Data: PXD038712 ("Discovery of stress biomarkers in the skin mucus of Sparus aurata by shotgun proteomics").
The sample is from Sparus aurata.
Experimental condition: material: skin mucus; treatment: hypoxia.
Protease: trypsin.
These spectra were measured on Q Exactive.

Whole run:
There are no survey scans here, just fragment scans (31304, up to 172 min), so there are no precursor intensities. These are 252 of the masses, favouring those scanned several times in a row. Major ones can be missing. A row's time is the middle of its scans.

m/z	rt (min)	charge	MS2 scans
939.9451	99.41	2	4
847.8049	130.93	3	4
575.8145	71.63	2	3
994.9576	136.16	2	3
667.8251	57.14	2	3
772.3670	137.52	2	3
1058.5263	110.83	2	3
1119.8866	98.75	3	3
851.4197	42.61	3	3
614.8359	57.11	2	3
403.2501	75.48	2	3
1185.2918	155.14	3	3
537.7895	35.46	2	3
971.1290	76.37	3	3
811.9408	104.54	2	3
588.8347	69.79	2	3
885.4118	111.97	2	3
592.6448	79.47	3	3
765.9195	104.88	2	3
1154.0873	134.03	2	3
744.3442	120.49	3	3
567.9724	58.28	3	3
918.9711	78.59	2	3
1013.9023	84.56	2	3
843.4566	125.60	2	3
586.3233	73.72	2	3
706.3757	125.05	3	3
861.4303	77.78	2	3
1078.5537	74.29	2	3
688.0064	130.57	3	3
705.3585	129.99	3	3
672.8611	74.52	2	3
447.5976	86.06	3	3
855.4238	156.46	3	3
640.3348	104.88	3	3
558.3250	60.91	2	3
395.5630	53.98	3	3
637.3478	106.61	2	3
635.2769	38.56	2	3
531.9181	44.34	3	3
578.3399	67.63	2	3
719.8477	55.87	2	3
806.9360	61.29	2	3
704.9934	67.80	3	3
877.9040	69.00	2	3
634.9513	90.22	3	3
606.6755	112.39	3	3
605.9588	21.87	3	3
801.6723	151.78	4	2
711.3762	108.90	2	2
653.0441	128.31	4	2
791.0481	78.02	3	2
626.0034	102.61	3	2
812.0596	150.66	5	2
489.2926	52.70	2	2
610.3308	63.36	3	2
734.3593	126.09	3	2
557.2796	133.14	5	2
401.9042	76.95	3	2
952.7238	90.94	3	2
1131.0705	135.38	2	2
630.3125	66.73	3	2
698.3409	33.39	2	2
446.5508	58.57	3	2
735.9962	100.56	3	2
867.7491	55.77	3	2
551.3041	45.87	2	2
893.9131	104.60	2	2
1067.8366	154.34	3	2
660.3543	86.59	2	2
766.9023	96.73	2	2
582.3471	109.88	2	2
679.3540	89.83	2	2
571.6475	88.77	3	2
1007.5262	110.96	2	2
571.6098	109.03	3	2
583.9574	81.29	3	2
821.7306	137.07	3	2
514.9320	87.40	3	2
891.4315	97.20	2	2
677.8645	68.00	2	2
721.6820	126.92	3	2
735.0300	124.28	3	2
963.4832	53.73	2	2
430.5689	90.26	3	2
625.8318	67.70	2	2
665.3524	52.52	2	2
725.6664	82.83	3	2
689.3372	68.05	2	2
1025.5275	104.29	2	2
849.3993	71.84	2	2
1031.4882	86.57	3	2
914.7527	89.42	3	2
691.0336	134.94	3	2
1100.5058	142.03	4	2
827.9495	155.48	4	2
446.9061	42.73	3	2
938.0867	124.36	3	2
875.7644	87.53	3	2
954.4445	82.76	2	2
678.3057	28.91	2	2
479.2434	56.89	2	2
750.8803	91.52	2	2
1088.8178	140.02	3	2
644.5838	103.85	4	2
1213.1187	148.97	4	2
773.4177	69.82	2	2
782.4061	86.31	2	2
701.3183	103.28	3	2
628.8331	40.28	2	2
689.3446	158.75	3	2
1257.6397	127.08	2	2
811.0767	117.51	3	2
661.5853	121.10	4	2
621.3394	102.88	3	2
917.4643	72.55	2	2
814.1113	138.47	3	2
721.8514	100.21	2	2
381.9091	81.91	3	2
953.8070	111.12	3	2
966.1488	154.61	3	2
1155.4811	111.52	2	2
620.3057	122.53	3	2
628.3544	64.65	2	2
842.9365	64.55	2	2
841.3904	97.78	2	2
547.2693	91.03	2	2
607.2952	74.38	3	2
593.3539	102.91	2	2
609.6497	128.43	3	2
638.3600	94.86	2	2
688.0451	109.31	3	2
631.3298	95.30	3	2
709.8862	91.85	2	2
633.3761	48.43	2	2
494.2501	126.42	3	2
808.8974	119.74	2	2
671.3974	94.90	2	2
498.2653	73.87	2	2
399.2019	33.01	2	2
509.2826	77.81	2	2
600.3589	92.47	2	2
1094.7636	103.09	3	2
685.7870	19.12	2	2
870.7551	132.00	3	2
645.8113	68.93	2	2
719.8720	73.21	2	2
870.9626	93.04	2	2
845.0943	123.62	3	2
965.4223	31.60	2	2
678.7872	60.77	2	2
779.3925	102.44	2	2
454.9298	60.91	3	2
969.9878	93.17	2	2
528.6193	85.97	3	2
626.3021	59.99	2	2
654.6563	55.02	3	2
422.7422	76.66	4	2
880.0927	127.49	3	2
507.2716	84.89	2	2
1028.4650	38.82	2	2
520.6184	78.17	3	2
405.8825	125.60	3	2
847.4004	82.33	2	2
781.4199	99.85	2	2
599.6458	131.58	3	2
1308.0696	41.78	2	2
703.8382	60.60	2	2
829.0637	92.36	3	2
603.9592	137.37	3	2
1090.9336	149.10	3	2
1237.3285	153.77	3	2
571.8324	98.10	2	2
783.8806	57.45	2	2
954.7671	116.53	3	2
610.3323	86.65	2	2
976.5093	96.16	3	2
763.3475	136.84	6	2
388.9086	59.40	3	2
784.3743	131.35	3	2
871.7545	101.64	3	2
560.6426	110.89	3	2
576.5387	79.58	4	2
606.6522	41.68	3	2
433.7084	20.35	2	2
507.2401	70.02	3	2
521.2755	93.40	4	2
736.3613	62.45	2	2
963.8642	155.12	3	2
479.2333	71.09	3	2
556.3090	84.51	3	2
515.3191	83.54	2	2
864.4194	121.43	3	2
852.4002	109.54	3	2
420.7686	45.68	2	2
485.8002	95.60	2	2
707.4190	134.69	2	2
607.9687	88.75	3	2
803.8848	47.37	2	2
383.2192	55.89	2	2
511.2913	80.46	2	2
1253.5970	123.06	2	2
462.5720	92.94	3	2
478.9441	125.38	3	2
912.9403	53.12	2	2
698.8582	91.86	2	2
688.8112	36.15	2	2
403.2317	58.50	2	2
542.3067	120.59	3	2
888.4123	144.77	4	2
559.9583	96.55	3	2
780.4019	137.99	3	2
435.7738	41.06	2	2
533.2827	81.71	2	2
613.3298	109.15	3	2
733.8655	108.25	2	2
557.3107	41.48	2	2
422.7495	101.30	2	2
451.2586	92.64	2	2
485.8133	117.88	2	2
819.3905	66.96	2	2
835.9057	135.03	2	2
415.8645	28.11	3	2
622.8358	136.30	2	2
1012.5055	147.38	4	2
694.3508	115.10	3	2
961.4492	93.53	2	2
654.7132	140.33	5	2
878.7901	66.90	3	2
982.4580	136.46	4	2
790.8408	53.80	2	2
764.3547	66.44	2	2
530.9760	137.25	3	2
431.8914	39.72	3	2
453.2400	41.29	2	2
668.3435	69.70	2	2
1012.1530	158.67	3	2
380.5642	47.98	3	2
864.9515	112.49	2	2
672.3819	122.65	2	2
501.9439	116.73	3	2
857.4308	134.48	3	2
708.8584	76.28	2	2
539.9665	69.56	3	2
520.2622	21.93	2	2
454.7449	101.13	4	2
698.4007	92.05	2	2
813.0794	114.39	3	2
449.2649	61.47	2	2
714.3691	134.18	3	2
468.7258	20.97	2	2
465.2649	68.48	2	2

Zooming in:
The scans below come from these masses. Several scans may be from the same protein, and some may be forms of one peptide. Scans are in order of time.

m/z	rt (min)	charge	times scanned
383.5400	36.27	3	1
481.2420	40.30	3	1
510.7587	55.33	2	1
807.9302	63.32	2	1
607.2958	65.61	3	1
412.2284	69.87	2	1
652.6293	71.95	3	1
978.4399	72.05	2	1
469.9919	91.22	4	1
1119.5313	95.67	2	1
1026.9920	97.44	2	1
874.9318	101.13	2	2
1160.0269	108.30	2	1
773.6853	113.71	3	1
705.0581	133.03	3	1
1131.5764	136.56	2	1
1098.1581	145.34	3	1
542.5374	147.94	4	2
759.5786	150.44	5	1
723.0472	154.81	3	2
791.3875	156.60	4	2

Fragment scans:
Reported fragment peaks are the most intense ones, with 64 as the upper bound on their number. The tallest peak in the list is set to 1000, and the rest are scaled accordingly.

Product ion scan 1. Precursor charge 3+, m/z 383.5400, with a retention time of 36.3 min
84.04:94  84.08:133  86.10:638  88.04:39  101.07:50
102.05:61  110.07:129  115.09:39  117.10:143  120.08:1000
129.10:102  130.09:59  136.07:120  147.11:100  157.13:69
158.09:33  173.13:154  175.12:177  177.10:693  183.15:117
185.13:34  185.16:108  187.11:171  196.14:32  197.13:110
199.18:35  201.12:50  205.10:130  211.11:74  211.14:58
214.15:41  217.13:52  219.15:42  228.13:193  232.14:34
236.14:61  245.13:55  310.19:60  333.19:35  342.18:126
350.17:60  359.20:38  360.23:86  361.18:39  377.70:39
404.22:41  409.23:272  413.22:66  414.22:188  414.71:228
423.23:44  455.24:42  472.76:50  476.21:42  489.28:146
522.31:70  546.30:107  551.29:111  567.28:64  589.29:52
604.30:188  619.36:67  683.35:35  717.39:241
Best candidate: GFVQLDEGRK
Probability correct: 99%
Explained peaks:
ion	m/z
imm(E-H2O)	84.04
imm(K-NH3)	84.08
imm(L/I)	86.10
imm(D)	88.04
imm(Q)	101.07
imm(E)	102.05
imm(F)	120.08
y1-H2O	129.10
y1-NH3	130.09
y1	147.11
a2	177.10
b2	205.10
internal VQ	228.13
y4-H2O^2	236.14
y6^2	359.20
y3	360.23
y7-H2O^2	414.22
y7-NH3^2	414.71
y7^2	423.23
y8^2	472.76
y4	489.28
y9^2	546.30
y5	604.30
y6	717.39

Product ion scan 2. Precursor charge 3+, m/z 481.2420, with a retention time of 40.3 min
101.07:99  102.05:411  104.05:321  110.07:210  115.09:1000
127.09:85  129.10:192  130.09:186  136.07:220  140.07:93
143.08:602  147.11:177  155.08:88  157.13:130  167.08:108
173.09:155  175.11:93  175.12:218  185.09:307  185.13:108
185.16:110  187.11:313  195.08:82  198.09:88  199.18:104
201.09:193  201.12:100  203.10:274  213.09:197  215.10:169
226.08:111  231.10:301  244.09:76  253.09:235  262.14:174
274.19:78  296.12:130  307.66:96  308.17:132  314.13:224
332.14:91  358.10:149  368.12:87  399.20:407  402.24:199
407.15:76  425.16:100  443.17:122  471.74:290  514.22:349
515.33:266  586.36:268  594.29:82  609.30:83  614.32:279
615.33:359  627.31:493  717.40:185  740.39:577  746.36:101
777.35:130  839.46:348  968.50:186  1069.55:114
Best candidate: AAETTEVLLDHDK
Probability correct: 99%
Explained peaks:
ion	m/z
imm(E)	102.05
imm(H)	110.07
a2	115.09
y1-H2O	129.10
y1-NH3	130.09
b2	143.08
y1	147.11
y2	262.14
internal ETT-H2O	314.13
internal ETT	332.14
internal DHD	368.12
y3	399.20
y4	514.22
y5-H2O	609.30
y5	627.31
y6	740.39
y7	839.46
y8	968.50
y9	1069.55
Probable second peptide in the scan: QDMALQVR, 2+, precursor 480.75. Ions: y1 175.12, b2 244.09, y2 274.19, y3 402.24, y4 515.33, y5 586.36, y6 717.40

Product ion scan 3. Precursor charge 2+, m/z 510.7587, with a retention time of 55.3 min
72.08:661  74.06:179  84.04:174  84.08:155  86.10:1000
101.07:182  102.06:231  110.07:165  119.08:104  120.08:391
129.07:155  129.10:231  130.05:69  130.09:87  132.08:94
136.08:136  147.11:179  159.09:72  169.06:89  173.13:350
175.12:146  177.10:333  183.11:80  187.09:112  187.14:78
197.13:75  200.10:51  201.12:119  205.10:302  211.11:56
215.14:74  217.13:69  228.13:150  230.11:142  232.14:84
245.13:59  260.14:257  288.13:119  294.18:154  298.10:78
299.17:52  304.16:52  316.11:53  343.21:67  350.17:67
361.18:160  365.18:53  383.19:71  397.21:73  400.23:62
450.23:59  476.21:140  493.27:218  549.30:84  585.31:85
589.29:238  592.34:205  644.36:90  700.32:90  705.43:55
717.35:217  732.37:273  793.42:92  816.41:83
Compared with scan 1, this peptide measures about 128.10 Da lighter. The peaks in common include scan 1's b2. Shifted by that mass: scan 1's y3 to 232.14 (y2 here), y4 to 361.18 (y3 here), y5 to 476.21 (y4 here), y6 to 589.29 (y5 here).
Best candidate: GFVQLDEGR
Probability correct: 99%
Explained peaks:
ion	m/z
imm(V)	72.08
imm(E-H2O)	84.04
imm(L/I)	86.10
imm(Q)	101.07
imm(E)	102.06
imm(F)	120.08
y1	175.12
a2	177.10
b2-H2O	187.09
b2	205.10
internal VQ	228.13
y2	232.14
b3	304.16
y6-H2O^2	350.17
y3	361.18
y4	476.21
y5	589.29
y6-NH3	700.32
y6	717.35
y7	816.41

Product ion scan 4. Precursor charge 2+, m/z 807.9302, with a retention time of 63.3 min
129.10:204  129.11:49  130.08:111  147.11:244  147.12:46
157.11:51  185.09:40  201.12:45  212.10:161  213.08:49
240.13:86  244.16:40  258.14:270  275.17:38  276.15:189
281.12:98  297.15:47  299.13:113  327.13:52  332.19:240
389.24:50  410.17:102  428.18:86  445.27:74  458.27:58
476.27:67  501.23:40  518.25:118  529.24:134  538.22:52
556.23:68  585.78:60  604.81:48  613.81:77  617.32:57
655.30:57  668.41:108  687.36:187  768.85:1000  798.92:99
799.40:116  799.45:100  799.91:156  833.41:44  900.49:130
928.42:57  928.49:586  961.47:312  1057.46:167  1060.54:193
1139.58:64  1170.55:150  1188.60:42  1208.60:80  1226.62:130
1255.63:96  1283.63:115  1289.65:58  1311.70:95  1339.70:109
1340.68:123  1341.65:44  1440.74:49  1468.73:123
Best candidate: RITSPLMEPNSIEK
Probability correct: 99%
Explained peaks:
ion	m/z
y1-H2O	129.10
y1-NH3	130.08
y1	147.11
y2-H2O	258.14
y2	276.15
internal PNS-H2O	281.12
internal PNS	299.13
y3	389.24
internal EPNS	428.18
b4	458.27
y4	476.27
b11-H2O^2	604.81
b11^2	613.81
b6	668.41
y6	687.36
prec-H2O^2	798.92
b7	799.45
a8	900.49
b8	928.49
b10	1139.58
b11-H2O	1208.60
b11	1226.62
a12	1311.70
b12	1339.70
y13-H2O	1440.74
b13	1468.73

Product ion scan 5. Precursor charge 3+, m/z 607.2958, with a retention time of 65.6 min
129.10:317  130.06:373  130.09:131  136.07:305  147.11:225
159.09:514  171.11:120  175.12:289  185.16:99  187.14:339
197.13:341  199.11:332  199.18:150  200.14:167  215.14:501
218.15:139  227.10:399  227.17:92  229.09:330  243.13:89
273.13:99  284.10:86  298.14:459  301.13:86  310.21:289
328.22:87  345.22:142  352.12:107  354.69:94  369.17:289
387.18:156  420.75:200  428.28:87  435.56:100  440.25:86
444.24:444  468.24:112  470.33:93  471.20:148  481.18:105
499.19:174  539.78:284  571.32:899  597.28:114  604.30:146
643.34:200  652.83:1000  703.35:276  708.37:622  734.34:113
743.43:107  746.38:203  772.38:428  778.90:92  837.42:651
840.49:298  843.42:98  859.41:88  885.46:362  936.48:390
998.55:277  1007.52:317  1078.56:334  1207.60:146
Best candidate: GGNWTPEAAVEHPEAVR
Probability correct: 99%
Explained peaks:
ion	m/z
imm(W)	159.09
internal AV	171.11
y1	175.12
internal TP	199.11
internal PE	227.10
b3	229.09
internal NW-CO	273.13
internal PEA	298.14
internal NW	301.13
y3	345.22
y6^2	354.69
internal PEAA	369.17
internal PEAAV	468.24
b5-NH3	499.19
y10^2	539.78
y5	571.32
internal PEAAVE	597.28
y11^2	604.30
y12^2	652.83
y13^2	703.35
y6	708.37
y7	837.42
y8	936.48
y9	1007.52
y10	1078.56
y11	1207.60

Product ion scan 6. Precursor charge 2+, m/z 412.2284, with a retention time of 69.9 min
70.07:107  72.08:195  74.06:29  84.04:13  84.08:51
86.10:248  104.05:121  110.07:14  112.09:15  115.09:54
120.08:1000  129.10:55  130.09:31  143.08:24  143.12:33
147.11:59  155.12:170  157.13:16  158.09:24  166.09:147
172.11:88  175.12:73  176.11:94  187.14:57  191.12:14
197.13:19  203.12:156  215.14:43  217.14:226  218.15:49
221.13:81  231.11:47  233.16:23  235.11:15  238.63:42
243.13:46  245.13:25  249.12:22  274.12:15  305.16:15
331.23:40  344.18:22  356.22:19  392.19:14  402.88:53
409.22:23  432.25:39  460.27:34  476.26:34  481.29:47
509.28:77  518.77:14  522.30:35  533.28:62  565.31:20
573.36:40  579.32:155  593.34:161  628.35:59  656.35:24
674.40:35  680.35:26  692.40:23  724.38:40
Best candidate: VMALSFR
Probability correct: 99%
Explained peaks:
ion	m/z
imm(V)	72.08
imm(L/I)	86.10
imm(M)	104.05
imm(R-NH3)	112.09
imm(F)	120.08
y1-NH3	158.09
y1	175.12
a2	203.12
b2	231.11
internal SF	235.11
y2-NH3	305.16
y3-NH3	392.19
y3	409.22
y4	522.30
y5	593.34
y6	724.38

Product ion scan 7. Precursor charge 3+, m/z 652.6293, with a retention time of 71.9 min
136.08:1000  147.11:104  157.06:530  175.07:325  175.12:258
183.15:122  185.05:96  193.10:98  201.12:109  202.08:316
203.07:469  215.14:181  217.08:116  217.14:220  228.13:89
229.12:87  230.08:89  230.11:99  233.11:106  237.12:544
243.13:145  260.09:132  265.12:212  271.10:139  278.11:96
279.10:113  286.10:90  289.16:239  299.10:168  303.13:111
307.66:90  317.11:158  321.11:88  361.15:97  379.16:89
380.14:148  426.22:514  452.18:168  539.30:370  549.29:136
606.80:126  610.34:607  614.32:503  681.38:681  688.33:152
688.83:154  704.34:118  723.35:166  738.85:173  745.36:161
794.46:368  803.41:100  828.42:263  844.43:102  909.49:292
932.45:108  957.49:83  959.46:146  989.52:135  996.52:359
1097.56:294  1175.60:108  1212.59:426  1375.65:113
Best candidate: SDGGYTYDTSDLAALHNR
Probability correct: 99%
Explained peaks:
ion	m/z
imm(Y)	136.08
a2	175.07
y1	175.12
b2-H2O	185.05
internal DL-CO	201.12
b2	203.07
internal DT	217.08
internal DL	229.12
internal DGG	230.08
internal YT-CO	237.12
b3	260.09
internal YT	265.12
internal GGY	278.11
internal YD	279.10
y2	289.16
b4-H2O	299.10
b4	317.11
internal GGYT	379.16
internal TYD	380.14
y3	426.22
y4	539.30
y10^2	549.29
y11^2	606.80
y5	610.34
y6	681.38
y12^2	688.33
y12^2 13C	688.83
y13^2	738.85
y7	794.46
y8	909.49
y9	996.52
y10	1097.56
y11	1212.59
y12	1375.65

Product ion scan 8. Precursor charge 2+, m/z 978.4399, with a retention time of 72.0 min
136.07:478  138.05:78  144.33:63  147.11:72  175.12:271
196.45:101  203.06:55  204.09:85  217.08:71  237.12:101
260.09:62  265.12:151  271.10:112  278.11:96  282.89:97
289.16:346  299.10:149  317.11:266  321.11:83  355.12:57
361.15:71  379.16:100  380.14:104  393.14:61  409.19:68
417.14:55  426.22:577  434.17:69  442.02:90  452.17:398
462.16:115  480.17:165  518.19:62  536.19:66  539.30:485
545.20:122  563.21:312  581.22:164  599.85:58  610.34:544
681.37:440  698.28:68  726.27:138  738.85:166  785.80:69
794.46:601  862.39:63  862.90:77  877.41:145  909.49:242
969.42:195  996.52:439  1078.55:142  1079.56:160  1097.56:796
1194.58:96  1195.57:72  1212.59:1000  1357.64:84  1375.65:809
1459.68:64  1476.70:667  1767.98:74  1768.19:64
The same neutral mass as scan 7, in a different charge state and at about the same time. Shared peaks include scan 7's y6, y7, y8, y9, y10, y11, y12 and y13^2.
Best candidate: SDGGYTYDTSDLAALHNR
Probability correct: 99%
Explained peaks:
ion	m/z
imm(Y)	136.07
y1	175.12
b2	203.06
internal DT	217.08
internal YT-CO	237.12
b3	260.09
internal YT	265.12
internal GGY	278.11
y2	289.16
b4-H2O	299.10
b4	317.11
internal GGYT	379.16
internal TYD	380.14
internal DGGY	393.14
y3-NH3	409.19
y3	426.22
a5	452.17
b5-H2O	462.16
b5	480.17
y4	539.30
b6-H2O	563.21
b6	581.22
y5	610.34
y6	681.37
b7-H2O	726.27
y13^2	738.85
y7	794.46
y16^2	877.41
y8	909.49
prec-H2O^2	969.42
y9	996.52
y10-H2O	1079.56
y10	1097.56
y11-H2O	1194.58
y11-NH3	1195.57
y11	1212.59
y12-H2O	1357.64
y12	1375.65
y13-NH3	1459.68
y13	1476.70

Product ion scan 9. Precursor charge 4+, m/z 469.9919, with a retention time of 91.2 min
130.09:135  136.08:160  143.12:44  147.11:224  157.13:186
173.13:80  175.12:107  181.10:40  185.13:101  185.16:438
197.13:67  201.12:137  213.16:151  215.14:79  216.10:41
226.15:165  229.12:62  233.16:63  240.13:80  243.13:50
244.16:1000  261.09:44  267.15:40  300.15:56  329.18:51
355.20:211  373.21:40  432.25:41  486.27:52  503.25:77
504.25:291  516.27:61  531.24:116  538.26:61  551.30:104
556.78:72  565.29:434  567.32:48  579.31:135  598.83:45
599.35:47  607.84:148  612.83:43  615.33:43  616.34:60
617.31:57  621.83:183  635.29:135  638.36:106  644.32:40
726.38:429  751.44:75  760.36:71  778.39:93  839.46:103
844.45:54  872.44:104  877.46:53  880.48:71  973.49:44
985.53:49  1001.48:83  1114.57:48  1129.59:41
Best candidate: KEASDLLRSELMMEPK
Probability correct: 99%
Explained peaks:
ion	m/z
y1-NH3	130.09
y1	147.11
internal DL-CO	201.12
internal EL-CO	215.14
y2-H2O	226.15
internal DL	229.12
b2-H2O	240.13
internal EL	243.13
y2	244.16
internal ME	261.09
b3	329.18
y3-H2O	355.20
y3	373.21
internal LRSE	486.27
y4	504.25
b5	531.24
b10-NH3^2	556.78
b10^2	565.29
b11-H2O^2	612.83
y10^2	617.31
b11^2	621.83
y5	635.29
b6	644.32
b10	1129.59
Probable second peptide in the scan: VLFFSTPK, 2+, precursor 469.77. Ions: b2 213.16, y4 432.25, y5 579.31, y6 726.38, y7 839.46

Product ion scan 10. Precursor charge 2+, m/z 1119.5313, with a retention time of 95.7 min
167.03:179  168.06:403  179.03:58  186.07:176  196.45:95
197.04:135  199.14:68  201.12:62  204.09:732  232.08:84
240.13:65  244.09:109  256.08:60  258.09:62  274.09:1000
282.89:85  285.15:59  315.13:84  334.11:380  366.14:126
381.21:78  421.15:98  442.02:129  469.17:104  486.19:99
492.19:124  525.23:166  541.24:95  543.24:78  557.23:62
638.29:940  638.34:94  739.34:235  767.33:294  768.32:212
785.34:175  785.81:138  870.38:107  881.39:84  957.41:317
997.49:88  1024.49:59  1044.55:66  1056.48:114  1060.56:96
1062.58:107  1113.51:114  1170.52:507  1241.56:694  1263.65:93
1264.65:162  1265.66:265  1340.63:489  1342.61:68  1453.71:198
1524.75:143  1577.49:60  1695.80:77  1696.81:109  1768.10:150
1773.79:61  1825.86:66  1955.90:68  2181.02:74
Best candidate: EVANEGNALVAGGVSMTPC[+57.0215]YAK
Probability correct: 99%
Explained peaks:
ion	m/z
a2	201.12
internal NE	244.09
internal PC[+57.0215]	258.09
internal VAN	285.15
internal ANE	315.13
y3	381.21
internal PC[+57.0215]Y	421.15
internal PC[+57.0215]YA	492.19
b5-H2O	525.23
y4	541.24
b5	543.24
y5	638.29
y6	739.34
b8-H2O	767.33
b8-NH3	768.32
b8	785.34
y7	870.38
b9-NH3	881.39
y8	957.41
b10	997.49
y9	1056.48
y10	1113.51
y11	1170.52
y12	1241.56
b14-H2O	1263.65
y13	1340.63
y14	1453.71
y15	1524.75
y17	1695.80
y17 13C	1696.81

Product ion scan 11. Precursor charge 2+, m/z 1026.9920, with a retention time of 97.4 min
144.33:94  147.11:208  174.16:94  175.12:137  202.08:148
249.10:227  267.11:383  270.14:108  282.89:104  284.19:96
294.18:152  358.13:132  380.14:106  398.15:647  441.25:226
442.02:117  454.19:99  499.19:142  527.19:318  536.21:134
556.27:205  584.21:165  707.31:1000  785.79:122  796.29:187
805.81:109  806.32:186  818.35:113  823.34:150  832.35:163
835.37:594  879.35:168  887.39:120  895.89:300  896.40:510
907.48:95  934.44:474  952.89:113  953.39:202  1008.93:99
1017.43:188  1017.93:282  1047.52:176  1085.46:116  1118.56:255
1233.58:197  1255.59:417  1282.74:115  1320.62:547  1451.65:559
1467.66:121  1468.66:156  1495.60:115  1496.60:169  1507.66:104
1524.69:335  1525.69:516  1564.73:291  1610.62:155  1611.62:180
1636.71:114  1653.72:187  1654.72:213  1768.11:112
Best candidate: SNSSLLMSDALVQPSSTC[+57.0215]R
Probability correct: 99%
Explained peaks:
ion	m/z
y1	175.12
b2	202.08
internal ALV	284.19
b4-H2O	358.13
y6	707.31
y7-NH3	818.35
y7	835.37
y8	934.44
y9	1047.52
y10	1118.56
y11	1233.58
y12	1320.62
y13	1451.65
y14	1564.73

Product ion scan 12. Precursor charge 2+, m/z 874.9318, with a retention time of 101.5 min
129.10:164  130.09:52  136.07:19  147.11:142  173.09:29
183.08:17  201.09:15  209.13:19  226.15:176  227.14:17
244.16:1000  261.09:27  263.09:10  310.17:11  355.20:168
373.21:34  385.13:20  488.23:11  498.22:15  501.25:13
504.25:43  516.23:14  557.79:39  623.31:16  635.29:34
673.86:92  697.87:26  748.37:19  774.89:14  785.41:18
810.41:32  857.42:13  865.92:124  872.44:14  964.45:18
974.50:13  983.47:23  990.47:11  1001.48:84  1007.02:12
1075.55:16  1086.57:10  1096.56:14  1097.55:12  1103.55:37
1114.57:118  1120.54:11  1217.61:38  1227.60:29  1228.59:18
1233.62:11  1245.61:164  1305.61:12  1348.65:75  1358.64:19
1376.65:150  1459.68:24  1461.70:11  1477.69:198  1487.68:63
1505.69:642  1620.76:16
Compared with scan 9, the neutral mass is about 128.09 Da lighter. The peaks in common include scan 9's y1, y2, y3, y4 and y5. Moved by the same mass, divided by the ion's charge: that scan's b3 to 201.09 (b2 here), b6 to 516.23 (b5 here), b10 to 1001.48 (b9 here), b10^2 to 501.25 (b9^2 here), b11^2 to 557.79 (b10^2 here).
Best candidate: EASDLLRSELMMEPK
Probability correct: 99%
Explained peaks:
ion	m/z
y1-H2O	129.10
y1-NH3	130.09
y1	147.11
a2	173.09
b2-H2O	183.08
b2	201.09
y2-H2O	226.15
y2-NH3	227.14
y2	244.16
internal ME	261.09
internal MM	263.09
y3-H2O	355.20
y3	373.21
b4-H2O	385.13
a5	488.23
b5-H2O	498.22
b9^2	501.25
y4	504.25
b5	516.23
b10^2	557.79
b11^2	623.31
y5	635.29
y11^2	673.86
y6	748.37
y13^2	774.89
b7	785.41
y14^2	810.41
prec-H2O^2	865.92
b8	872.44
y8	964.45
b9-H2O	983.47
b9	1001.48
a10	1086.57
b10-H2O	1096.56
b10-NH3	1097.55
b10	1114.57
y9	1120.54
a11	1217.61
b11-H2O	1227.60
b11-NH3	1228.59
y10	1233.62
b11	1245.61
a12	1348.65
b12-H2O	1358.64
b12	1376.65
a13	1477.69
b13-H2O	1487.68
b13	1505.69

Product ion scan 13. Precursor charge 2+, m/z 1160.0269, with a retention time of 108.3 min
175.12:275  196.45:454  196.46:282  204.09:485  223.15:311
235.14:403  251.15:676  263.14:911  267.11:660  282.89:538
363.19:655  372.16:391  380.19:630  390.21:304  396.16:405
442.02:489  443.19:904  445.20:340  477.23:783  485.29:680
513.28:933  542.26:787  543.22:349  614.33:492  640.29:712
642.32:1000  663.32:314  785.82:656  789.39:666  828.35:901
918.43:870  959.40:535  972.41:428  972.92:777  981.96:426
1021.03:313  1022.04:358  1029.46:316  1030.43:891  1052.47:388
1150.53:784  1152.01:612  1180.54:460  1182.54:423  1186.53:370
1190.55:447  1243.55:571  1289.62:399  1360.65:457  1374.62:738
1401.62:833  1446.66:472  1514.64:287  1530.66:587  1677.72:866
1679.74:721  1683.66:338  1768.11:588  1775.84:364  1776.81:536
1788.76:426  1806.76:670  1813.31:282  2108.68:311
Best candidate: YVIHEFEGTGGVAMGMYNTDK
Probability correct: 99%
Explained peaks:
ion	m/z
internal IH-CO	223.15
a2	235.14
internal IH	251.15
b2	263.14
internal HE	267.11
y3	363.19
internal IHE	380.19
y4	477.23
a4	485.29
b4	513.28
internal HEFE	543.22
a5	614.33
y5	640.29
b5	642.32
b6	789.39
y7	828.35
b7	918.43
y8	959.40
y18^2	972.41
y18^2 13C	972.92
b19^2	1029.46
y9	1030.43
y11	1186.53
b11	1190.55
y12	1243.55
b12	1289.62
b13	1360.65
y14	1401.62
y15	1530.66
y16	1677.72
b16	1679.74
y17-H2O	1788.76
y17	1806.76

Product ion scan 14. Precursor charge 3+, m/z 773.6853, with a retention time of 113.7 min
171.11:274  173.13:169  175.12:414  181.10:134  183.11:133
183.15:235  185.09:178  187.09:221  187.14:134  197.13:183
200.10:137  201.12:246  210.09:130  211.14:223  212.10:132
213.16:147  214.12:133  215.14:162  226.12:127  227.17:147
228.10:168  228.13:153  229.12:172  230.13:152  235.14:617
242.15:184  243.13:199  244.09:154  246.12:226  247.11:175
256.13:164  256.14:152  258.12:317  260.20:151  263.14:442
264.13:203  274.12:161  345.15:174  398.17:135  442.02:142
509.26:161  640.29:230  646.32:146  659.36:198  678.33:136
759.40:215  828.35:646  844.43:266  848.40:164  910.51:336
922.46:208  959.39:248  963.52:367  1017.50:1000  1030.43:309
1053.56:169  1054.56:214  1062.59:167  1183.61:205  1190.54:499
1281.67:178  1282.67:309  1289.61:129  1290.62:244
The same neutral mass as scan 13, in a different charge state, but 5 min later. Recurring here: that scan's b2, b11, b12, y5, y7, y8 and y9.
Best candidate: YVIHEFEGTGGVAMGMYNTDK
Probability correct: 90%
Explained peaks:
ion	m/z
internal GGV	214.12
internal GVA	228.13
a2	235.14
b2	263.14
y5	640.29
y7	828.35
y8	959.39
y9	1030.43
b11	1190.54
b12	1289.61

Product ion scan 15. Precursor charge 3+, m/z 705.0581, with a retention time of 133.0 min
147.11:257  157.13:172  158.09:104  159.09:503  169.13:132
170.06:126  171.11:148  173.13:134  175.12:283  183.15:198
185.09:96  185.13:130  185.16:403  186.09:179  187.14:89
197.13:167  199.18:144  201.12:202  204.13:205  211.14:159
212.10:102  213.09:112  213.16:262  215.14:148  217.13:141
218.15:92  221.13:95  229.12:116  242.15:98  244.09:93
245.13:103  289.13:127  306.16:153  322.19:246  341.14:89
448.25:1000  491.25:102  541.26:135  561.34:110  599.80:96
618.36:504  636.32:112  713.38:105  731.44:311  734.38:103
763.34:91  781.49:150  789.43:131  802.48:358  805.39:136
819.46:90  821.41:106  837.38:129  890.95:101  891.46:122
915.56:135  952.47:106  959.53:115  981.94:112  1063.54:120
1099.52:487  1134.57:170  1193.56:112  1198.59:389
Best candidate: KLPNEASETEVIALGLPFGK
Probability correct: 90%
Explained peaks:
ion	m/z
y1	147.11
y2	204.13
internal ALG	242.15
internal PNE	341.14
y4	448.25
b10-H2O^2	541.26
y5	561.34
b11^2	599.80
y6	618.36
y7	731.44
y8	802.48
y9	915.56
b9-H2O	952.47
b10	1099.52
b11	1198.59
Probable second peptide in the scan: WFNGQPIHAELSPVTDFR, 3+, precursor 705.35. Ions: y1 175.12, y2 322.19, y6 734.38, y7 821.41, y9 1063.54, y10 1134.57

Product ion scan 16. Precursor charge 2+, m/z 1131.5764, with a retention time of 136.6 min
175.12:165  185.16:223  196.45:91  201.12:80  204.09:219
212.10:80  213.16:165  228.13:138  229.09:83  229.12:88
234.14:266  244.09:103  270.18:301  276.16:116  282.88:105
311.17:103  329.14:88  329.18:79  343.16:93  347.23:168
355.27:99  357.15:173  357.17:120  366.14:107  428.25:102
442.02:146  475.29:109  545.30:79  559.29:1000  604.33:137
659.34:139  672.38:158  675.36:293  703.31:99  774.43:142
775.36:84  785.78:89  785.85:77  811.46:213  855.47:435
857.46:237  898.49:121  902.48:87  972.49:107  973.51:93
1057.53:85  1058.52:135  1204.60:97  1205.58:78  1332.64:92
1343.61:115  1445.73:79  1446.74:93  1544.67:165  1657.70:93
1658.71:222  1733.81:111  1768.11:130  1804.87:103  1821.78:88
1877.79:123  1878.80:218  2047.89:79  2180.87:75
Best candidate: NNQFQALLQFSDPVNAQQAK as its M+1 isotope
Probability correct: 99%
Explained peaks:
ion	m/z
y2-NH3	201.12
b2	229.09
y3-NH3	329.18
b3	357.15
y5	545.30
y6	659.34
b6	703.31
y8	855.47
b9	1057.53
b9 13C	1058.52
b10	1204.60
y12	1332.64
y13	1445.73
y13 13C	1446.74

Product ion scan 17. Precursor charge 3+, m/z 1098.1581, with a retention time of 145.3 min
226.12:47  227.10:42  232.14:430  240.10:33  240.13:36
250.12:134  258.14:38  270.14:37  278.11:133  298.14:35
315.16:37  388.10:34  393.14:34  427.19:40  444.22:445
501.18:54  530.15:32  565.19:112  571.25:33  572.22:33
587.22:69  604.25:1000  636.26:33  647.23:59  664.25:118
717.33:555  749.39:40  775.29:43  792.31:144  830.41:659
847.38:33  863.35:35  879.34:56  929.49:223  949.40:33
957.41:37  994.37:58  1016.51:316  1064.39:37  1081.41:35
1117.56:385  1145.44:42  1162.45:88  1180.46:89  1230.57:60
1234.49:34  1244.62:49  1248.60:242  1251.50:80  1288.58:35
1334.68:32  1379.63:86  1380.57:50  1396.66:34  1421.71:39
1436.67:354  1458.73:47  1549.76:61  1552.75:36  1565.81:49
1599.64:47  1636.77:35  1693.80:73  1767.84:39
Best candidate: NYDGDVQSDSVAQGYGSLGMMTSVLIC[+57.0215]PDGR
Probability correct: 99%
Explained peaks:
ion	m/z
y2	232.14
internal SVA-H2O	240.13
a2	250.12
internal SVA	258.14
b2	278.11
internal VQS	315.16
b3	393.14
y4-NH3	427.19
y4	444.22
b5	565.19
y5-NH3	587.22
y5	604.25
a6	636.26
b6-NH3	647.23
b6	664.25
y6	717.33
b7-NH3	775.29
b7	792.31
y7	830.41
b8	879.34
y8	929.49
b9	994.37
y9	1016.51
b10	1081.41
y10	1117.56
b11-H2O	1162.45
b11	1180.46
b12-NH3	1234.49
y11	1248.60
b12	1251.50
y12	1379.63
y13	1436.67
y14	1549.76
b15	1599.64
y15	1636.77
y16	1693.80

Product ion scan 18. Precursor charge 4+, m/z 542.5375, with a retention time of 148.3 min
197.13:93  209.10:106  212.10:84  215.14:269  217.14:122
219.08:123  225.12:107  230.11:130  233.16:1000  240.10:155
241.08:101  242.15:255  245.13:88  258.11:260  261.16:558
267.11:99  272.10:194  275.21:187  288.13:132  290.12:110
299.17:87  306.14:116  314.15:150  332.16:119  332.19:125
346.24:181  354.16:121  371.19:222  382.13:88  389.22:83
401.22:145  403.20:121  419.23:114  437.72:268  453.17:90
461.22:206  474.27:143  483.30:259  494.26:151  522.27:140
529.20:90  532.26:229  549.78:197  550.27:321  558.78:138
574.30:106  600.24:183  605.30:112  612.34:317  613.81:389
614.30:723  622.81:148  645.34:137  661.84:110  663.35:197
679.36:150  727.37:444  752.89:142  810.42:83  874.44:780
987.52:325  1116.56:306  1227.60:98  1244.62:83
Best candidate: LFASMIFLQEIFDEHAKK
Probability correct: 99%
Explained peaks:
ion	m/z
internal HA	209.10
internal MI-CO	217.14
internal SM	219.08
internal QE-CO	230.11
a2	233.16
internal QE-H2O	240.10
internal LQ	242.15
internal MI	245.13
internal QE	258.11
b2	261.16
internal EH	267.11
internal ASM-H2O	272.10
y2	275.21
internal FAS-H2O	288.13
internal ASM	290.12
internal FAS	306.14
internal SMI-H2O	314.15
internal SMI	332.16
b3	332.19
y3	346.24
internal LQE	371.19
internal DEH	382.13
internal FLQ	389.22
b4-H2O	401.22
internal ASMI	403.20
b4	419.23
y7^2	437.72
internal DEHA	453.17
y4	483.30
y8^2	494.26
a5	522.27
internal FDEH	529.20
b5-H2O	532.26
y9-H2O^2	549.78
b5	550.27
y9^2	558.78
y5	612.34
y10-H2O^2	613.81
y10-NH3^2	614.30
y10^2	622.81
b6-H2O	645.34
b6	663.35
y11^2	679.36
y6	727.37
y12^2	752.89
b7	810.42
y7	874.44
y8	987.52
y9	1116.56
y10-NH3	1227.60
y10	1244.62

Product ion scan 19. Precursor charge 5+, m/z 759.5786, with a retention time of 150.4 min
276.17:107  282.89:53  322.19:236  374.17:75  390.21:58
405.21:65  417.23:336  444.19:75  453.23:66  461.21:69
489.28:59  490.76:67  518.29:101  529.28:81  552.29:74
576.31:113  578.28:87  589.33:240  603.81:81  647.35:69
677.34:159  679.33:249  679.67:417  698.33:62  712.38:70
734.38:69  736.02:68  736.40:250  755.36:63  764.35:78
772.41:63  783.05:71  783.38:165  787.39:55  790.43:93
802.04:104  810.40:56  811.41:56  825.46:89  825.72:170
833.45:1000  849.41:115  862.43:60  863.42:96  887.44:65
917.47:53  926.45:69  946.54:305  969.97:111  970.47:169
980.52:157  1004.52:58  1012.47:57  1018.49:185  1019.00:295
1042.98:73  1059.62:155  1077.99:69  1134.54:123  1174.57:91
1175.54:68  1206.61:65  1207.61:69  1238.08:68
Best candidate: AHLMVQPLGFHTPEC[+57.0215]NHTGYLALPEFPFALETR
Probability correct: 90%
Explained peaks:
ion	m/z
y2	276.17
b3	322.19
internal PEF	374.17
y3	405.21
y7^2	417.23
b4	453.23
y8^2	490.76
y4	518.29
b5	552.29
y5	589.33
y10^2	603.81
y6	736.40
b20^3	764.35
b21^3	802.04
b22^3	825.72
y7	833.45
b23^3	863.42
y8	980.52
y10	1206.61
y10 13C	1207.61
b22^2	1238.08

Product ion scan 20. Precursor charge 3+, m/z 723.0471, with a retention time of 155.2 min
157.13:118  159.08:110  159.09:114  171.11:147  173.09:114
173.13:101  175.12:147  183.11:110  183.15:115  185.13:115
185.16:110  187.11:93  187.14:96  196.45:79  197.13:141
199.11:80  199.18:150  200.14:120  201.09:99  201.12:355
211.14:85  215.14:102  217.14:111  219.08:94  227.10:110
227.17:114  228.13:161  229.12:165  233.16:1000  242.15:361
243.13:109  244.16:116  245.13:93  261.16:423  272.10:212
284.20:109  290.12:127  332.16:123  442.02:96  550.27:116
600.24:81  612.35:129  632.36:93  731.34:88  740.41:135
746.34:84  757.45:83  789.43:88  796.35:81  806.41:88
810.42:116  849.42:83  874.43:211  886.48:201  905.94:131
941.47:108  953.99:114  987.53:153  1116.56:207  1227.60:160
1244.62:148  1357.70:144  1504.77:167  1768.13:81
The same neutral mass as scan 18, in a different charge state, but 7 min later. Recurring here: that scan's b2, b5, b7, y5, y7, y8, y9 and y10.
Best candidate: LFASMIFLQEIFDEHAKK
Probability correct: 99%
Explained peaks:
ion	m/z
a2	233.16
b2	261.16
internal ASM-H2O	272.10
internal ASM	290.12
internal SMI	332.16
b5	550.27
y5	612.35
b7	810.42
y7	874.43
y16^2	953.99
y8	987.53
y9	1116.56
y10-NH3	1227.60
y10	1244.62
y11	1357.70
y12	1504.77

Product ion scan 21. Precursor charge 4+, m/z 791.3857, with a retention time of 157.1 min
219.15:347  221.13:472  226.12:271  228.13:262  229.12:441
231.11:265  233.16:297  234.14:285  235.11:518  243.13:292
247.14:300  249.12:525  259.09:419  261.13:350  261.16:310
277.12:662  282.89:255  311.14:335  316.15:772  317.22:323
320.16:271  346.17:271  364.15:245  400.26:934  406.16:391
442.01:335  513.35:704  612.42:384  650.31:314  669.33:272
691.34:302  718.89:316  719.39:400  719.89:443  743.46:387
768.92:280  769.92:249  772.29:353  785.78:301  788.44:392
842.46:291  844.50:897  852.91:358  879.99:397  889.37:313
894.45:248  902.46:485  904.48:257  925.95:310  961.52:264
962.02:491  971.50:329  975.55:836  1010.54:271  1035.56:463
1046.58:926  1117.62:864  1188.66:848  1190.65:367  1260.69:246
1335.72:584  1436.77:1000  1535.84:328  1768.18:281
Best candidate: SLDMDGNGVVSFEEFVTFAAAMTMVLPRK
Probability correct: 99%
Explained peaks:
ion	m/z
b3	316.15
internal TFA	320.16
internal SFE	364.15
y3	400.26
internal FEE	406.16
y4	513.35
y5	612.42
y13^2	718.89
y13^2 13C	719.39
y13^2 13C2	719.89
y6	743.46
b8-H2O	772.29
y7	844.50
b9	889.37
y8	975.55
y9	1046.58
y10	1117.62
y11	1188.66
y12	1335.72
y13	1436.77
y14	1535.84

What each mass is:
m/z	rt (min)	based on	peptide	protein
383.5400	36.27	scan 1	GFVQLDEGRK	RARS1
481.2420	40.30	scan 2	AAETTEVLLDHDK	RARS1
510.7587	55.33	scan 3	GFVQLDEGR	RARS1
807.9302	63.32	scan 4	RITSPLMEPNSIEK	PSMA5
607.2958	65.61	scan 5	GGNWTPEAAVEHPEAVR	Betaine--homocysteine S-methyltransferase 1-like (A0A671UZA2)
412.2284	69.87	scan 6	VMALSFR	G3BP1
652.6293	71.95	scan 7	SDGGYTYDTSDLAALHNR	RARS1
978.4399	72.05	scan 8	SDGGYTYDTSDLAALHNR	RARS1
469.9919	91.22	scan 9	KEASDLLRSELMMEPK	EF-hand domain-containing protein (A0A671W847)
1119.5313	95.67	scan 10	EVANEGNALVAGGVSMTPC[+57.0215]YAK	Betaine--homocysteine S-methyltransferase 1-like (A0A671UZA2)
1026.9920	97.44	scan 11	SNSSLLMSDALVQPSSTC[+57.0215]R	ARIH2
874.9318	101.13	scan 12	EASDLLRSELMMEPK	EF-hand domain-containing protein (A0A671W847)
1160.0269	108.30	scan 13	YVIHEFEGTGGVAMGMYNTDK	IDH1
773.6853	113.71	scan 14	YVIHEFEGTGGVAMGMYNTDK	IDH1
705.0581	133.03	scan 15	KLPNEASETEVIALGLPFGK	PTBP2
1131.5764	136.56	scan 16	NNQFQALLQFSDPVNAQQAK as its M+1 isotope	PTBP2
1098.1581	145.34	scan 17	NYDGDVQSDSVAQGYGSLGMMTSVLIC[+57.0215]PDGR	IDH1
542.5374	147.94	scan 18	LFASMIFLQEIFDEHAKK	EF-hand domain-containing protein (A0A671W847)
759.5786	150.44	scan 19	AHLMVQPLGFHTPEC[+57.0215]NHTGYLALPEFPFALETR	Betaine--homocysteine S-methyltransferase 1-like (A0A671UZA2)
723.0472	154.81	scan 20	LFASMIFLQEIFDEHAKK	EF-hand domain-containing protein (A0A671W847)
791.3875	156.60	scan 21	SLDMDGNGVVSFEEFVTFAAAMTMVLPRK	EF-hand domain-containing protein (A0A671W847)

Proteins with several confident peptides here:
- Scans 1, 2, 3, 7 and 8: 4 peptides of Arginine--tRNA ligase, cytoplasmic (RARS1, A0A671U902). These scans cover residues 361-370, 386-403 and 566-578 of its 668 residues.
- Scans 5, 10 and 19: 3 peptides of Betaine--homocysteine S-methyltransferase 1-like (LOC115582329, A0A671UZA2). These scans cover residues 39-55, 104-125 and 237-269 of its 368 residues.
- Scans 9, 12, 18, 20 and 21: 4 peptides of EF-hand domain-containing protein (A0A671W847). These scans cover residues 4-21, 31-46 and 56-84 of its 88 residues.
- Scans 13, 14 and 17: 2 peptides of Isocitrate dehydrogenase [NADP] (IDH1, A0A671YFF8). These scans cover residues 172-192 and 276-306 of its 420 residues.
- Scans 15 and 16: 2 peptides of Polypyrimidine tract binding protein 2b (PTBP2, A0A671X158). These scans cover residues 49-68 and 196-215 of its 537 residues.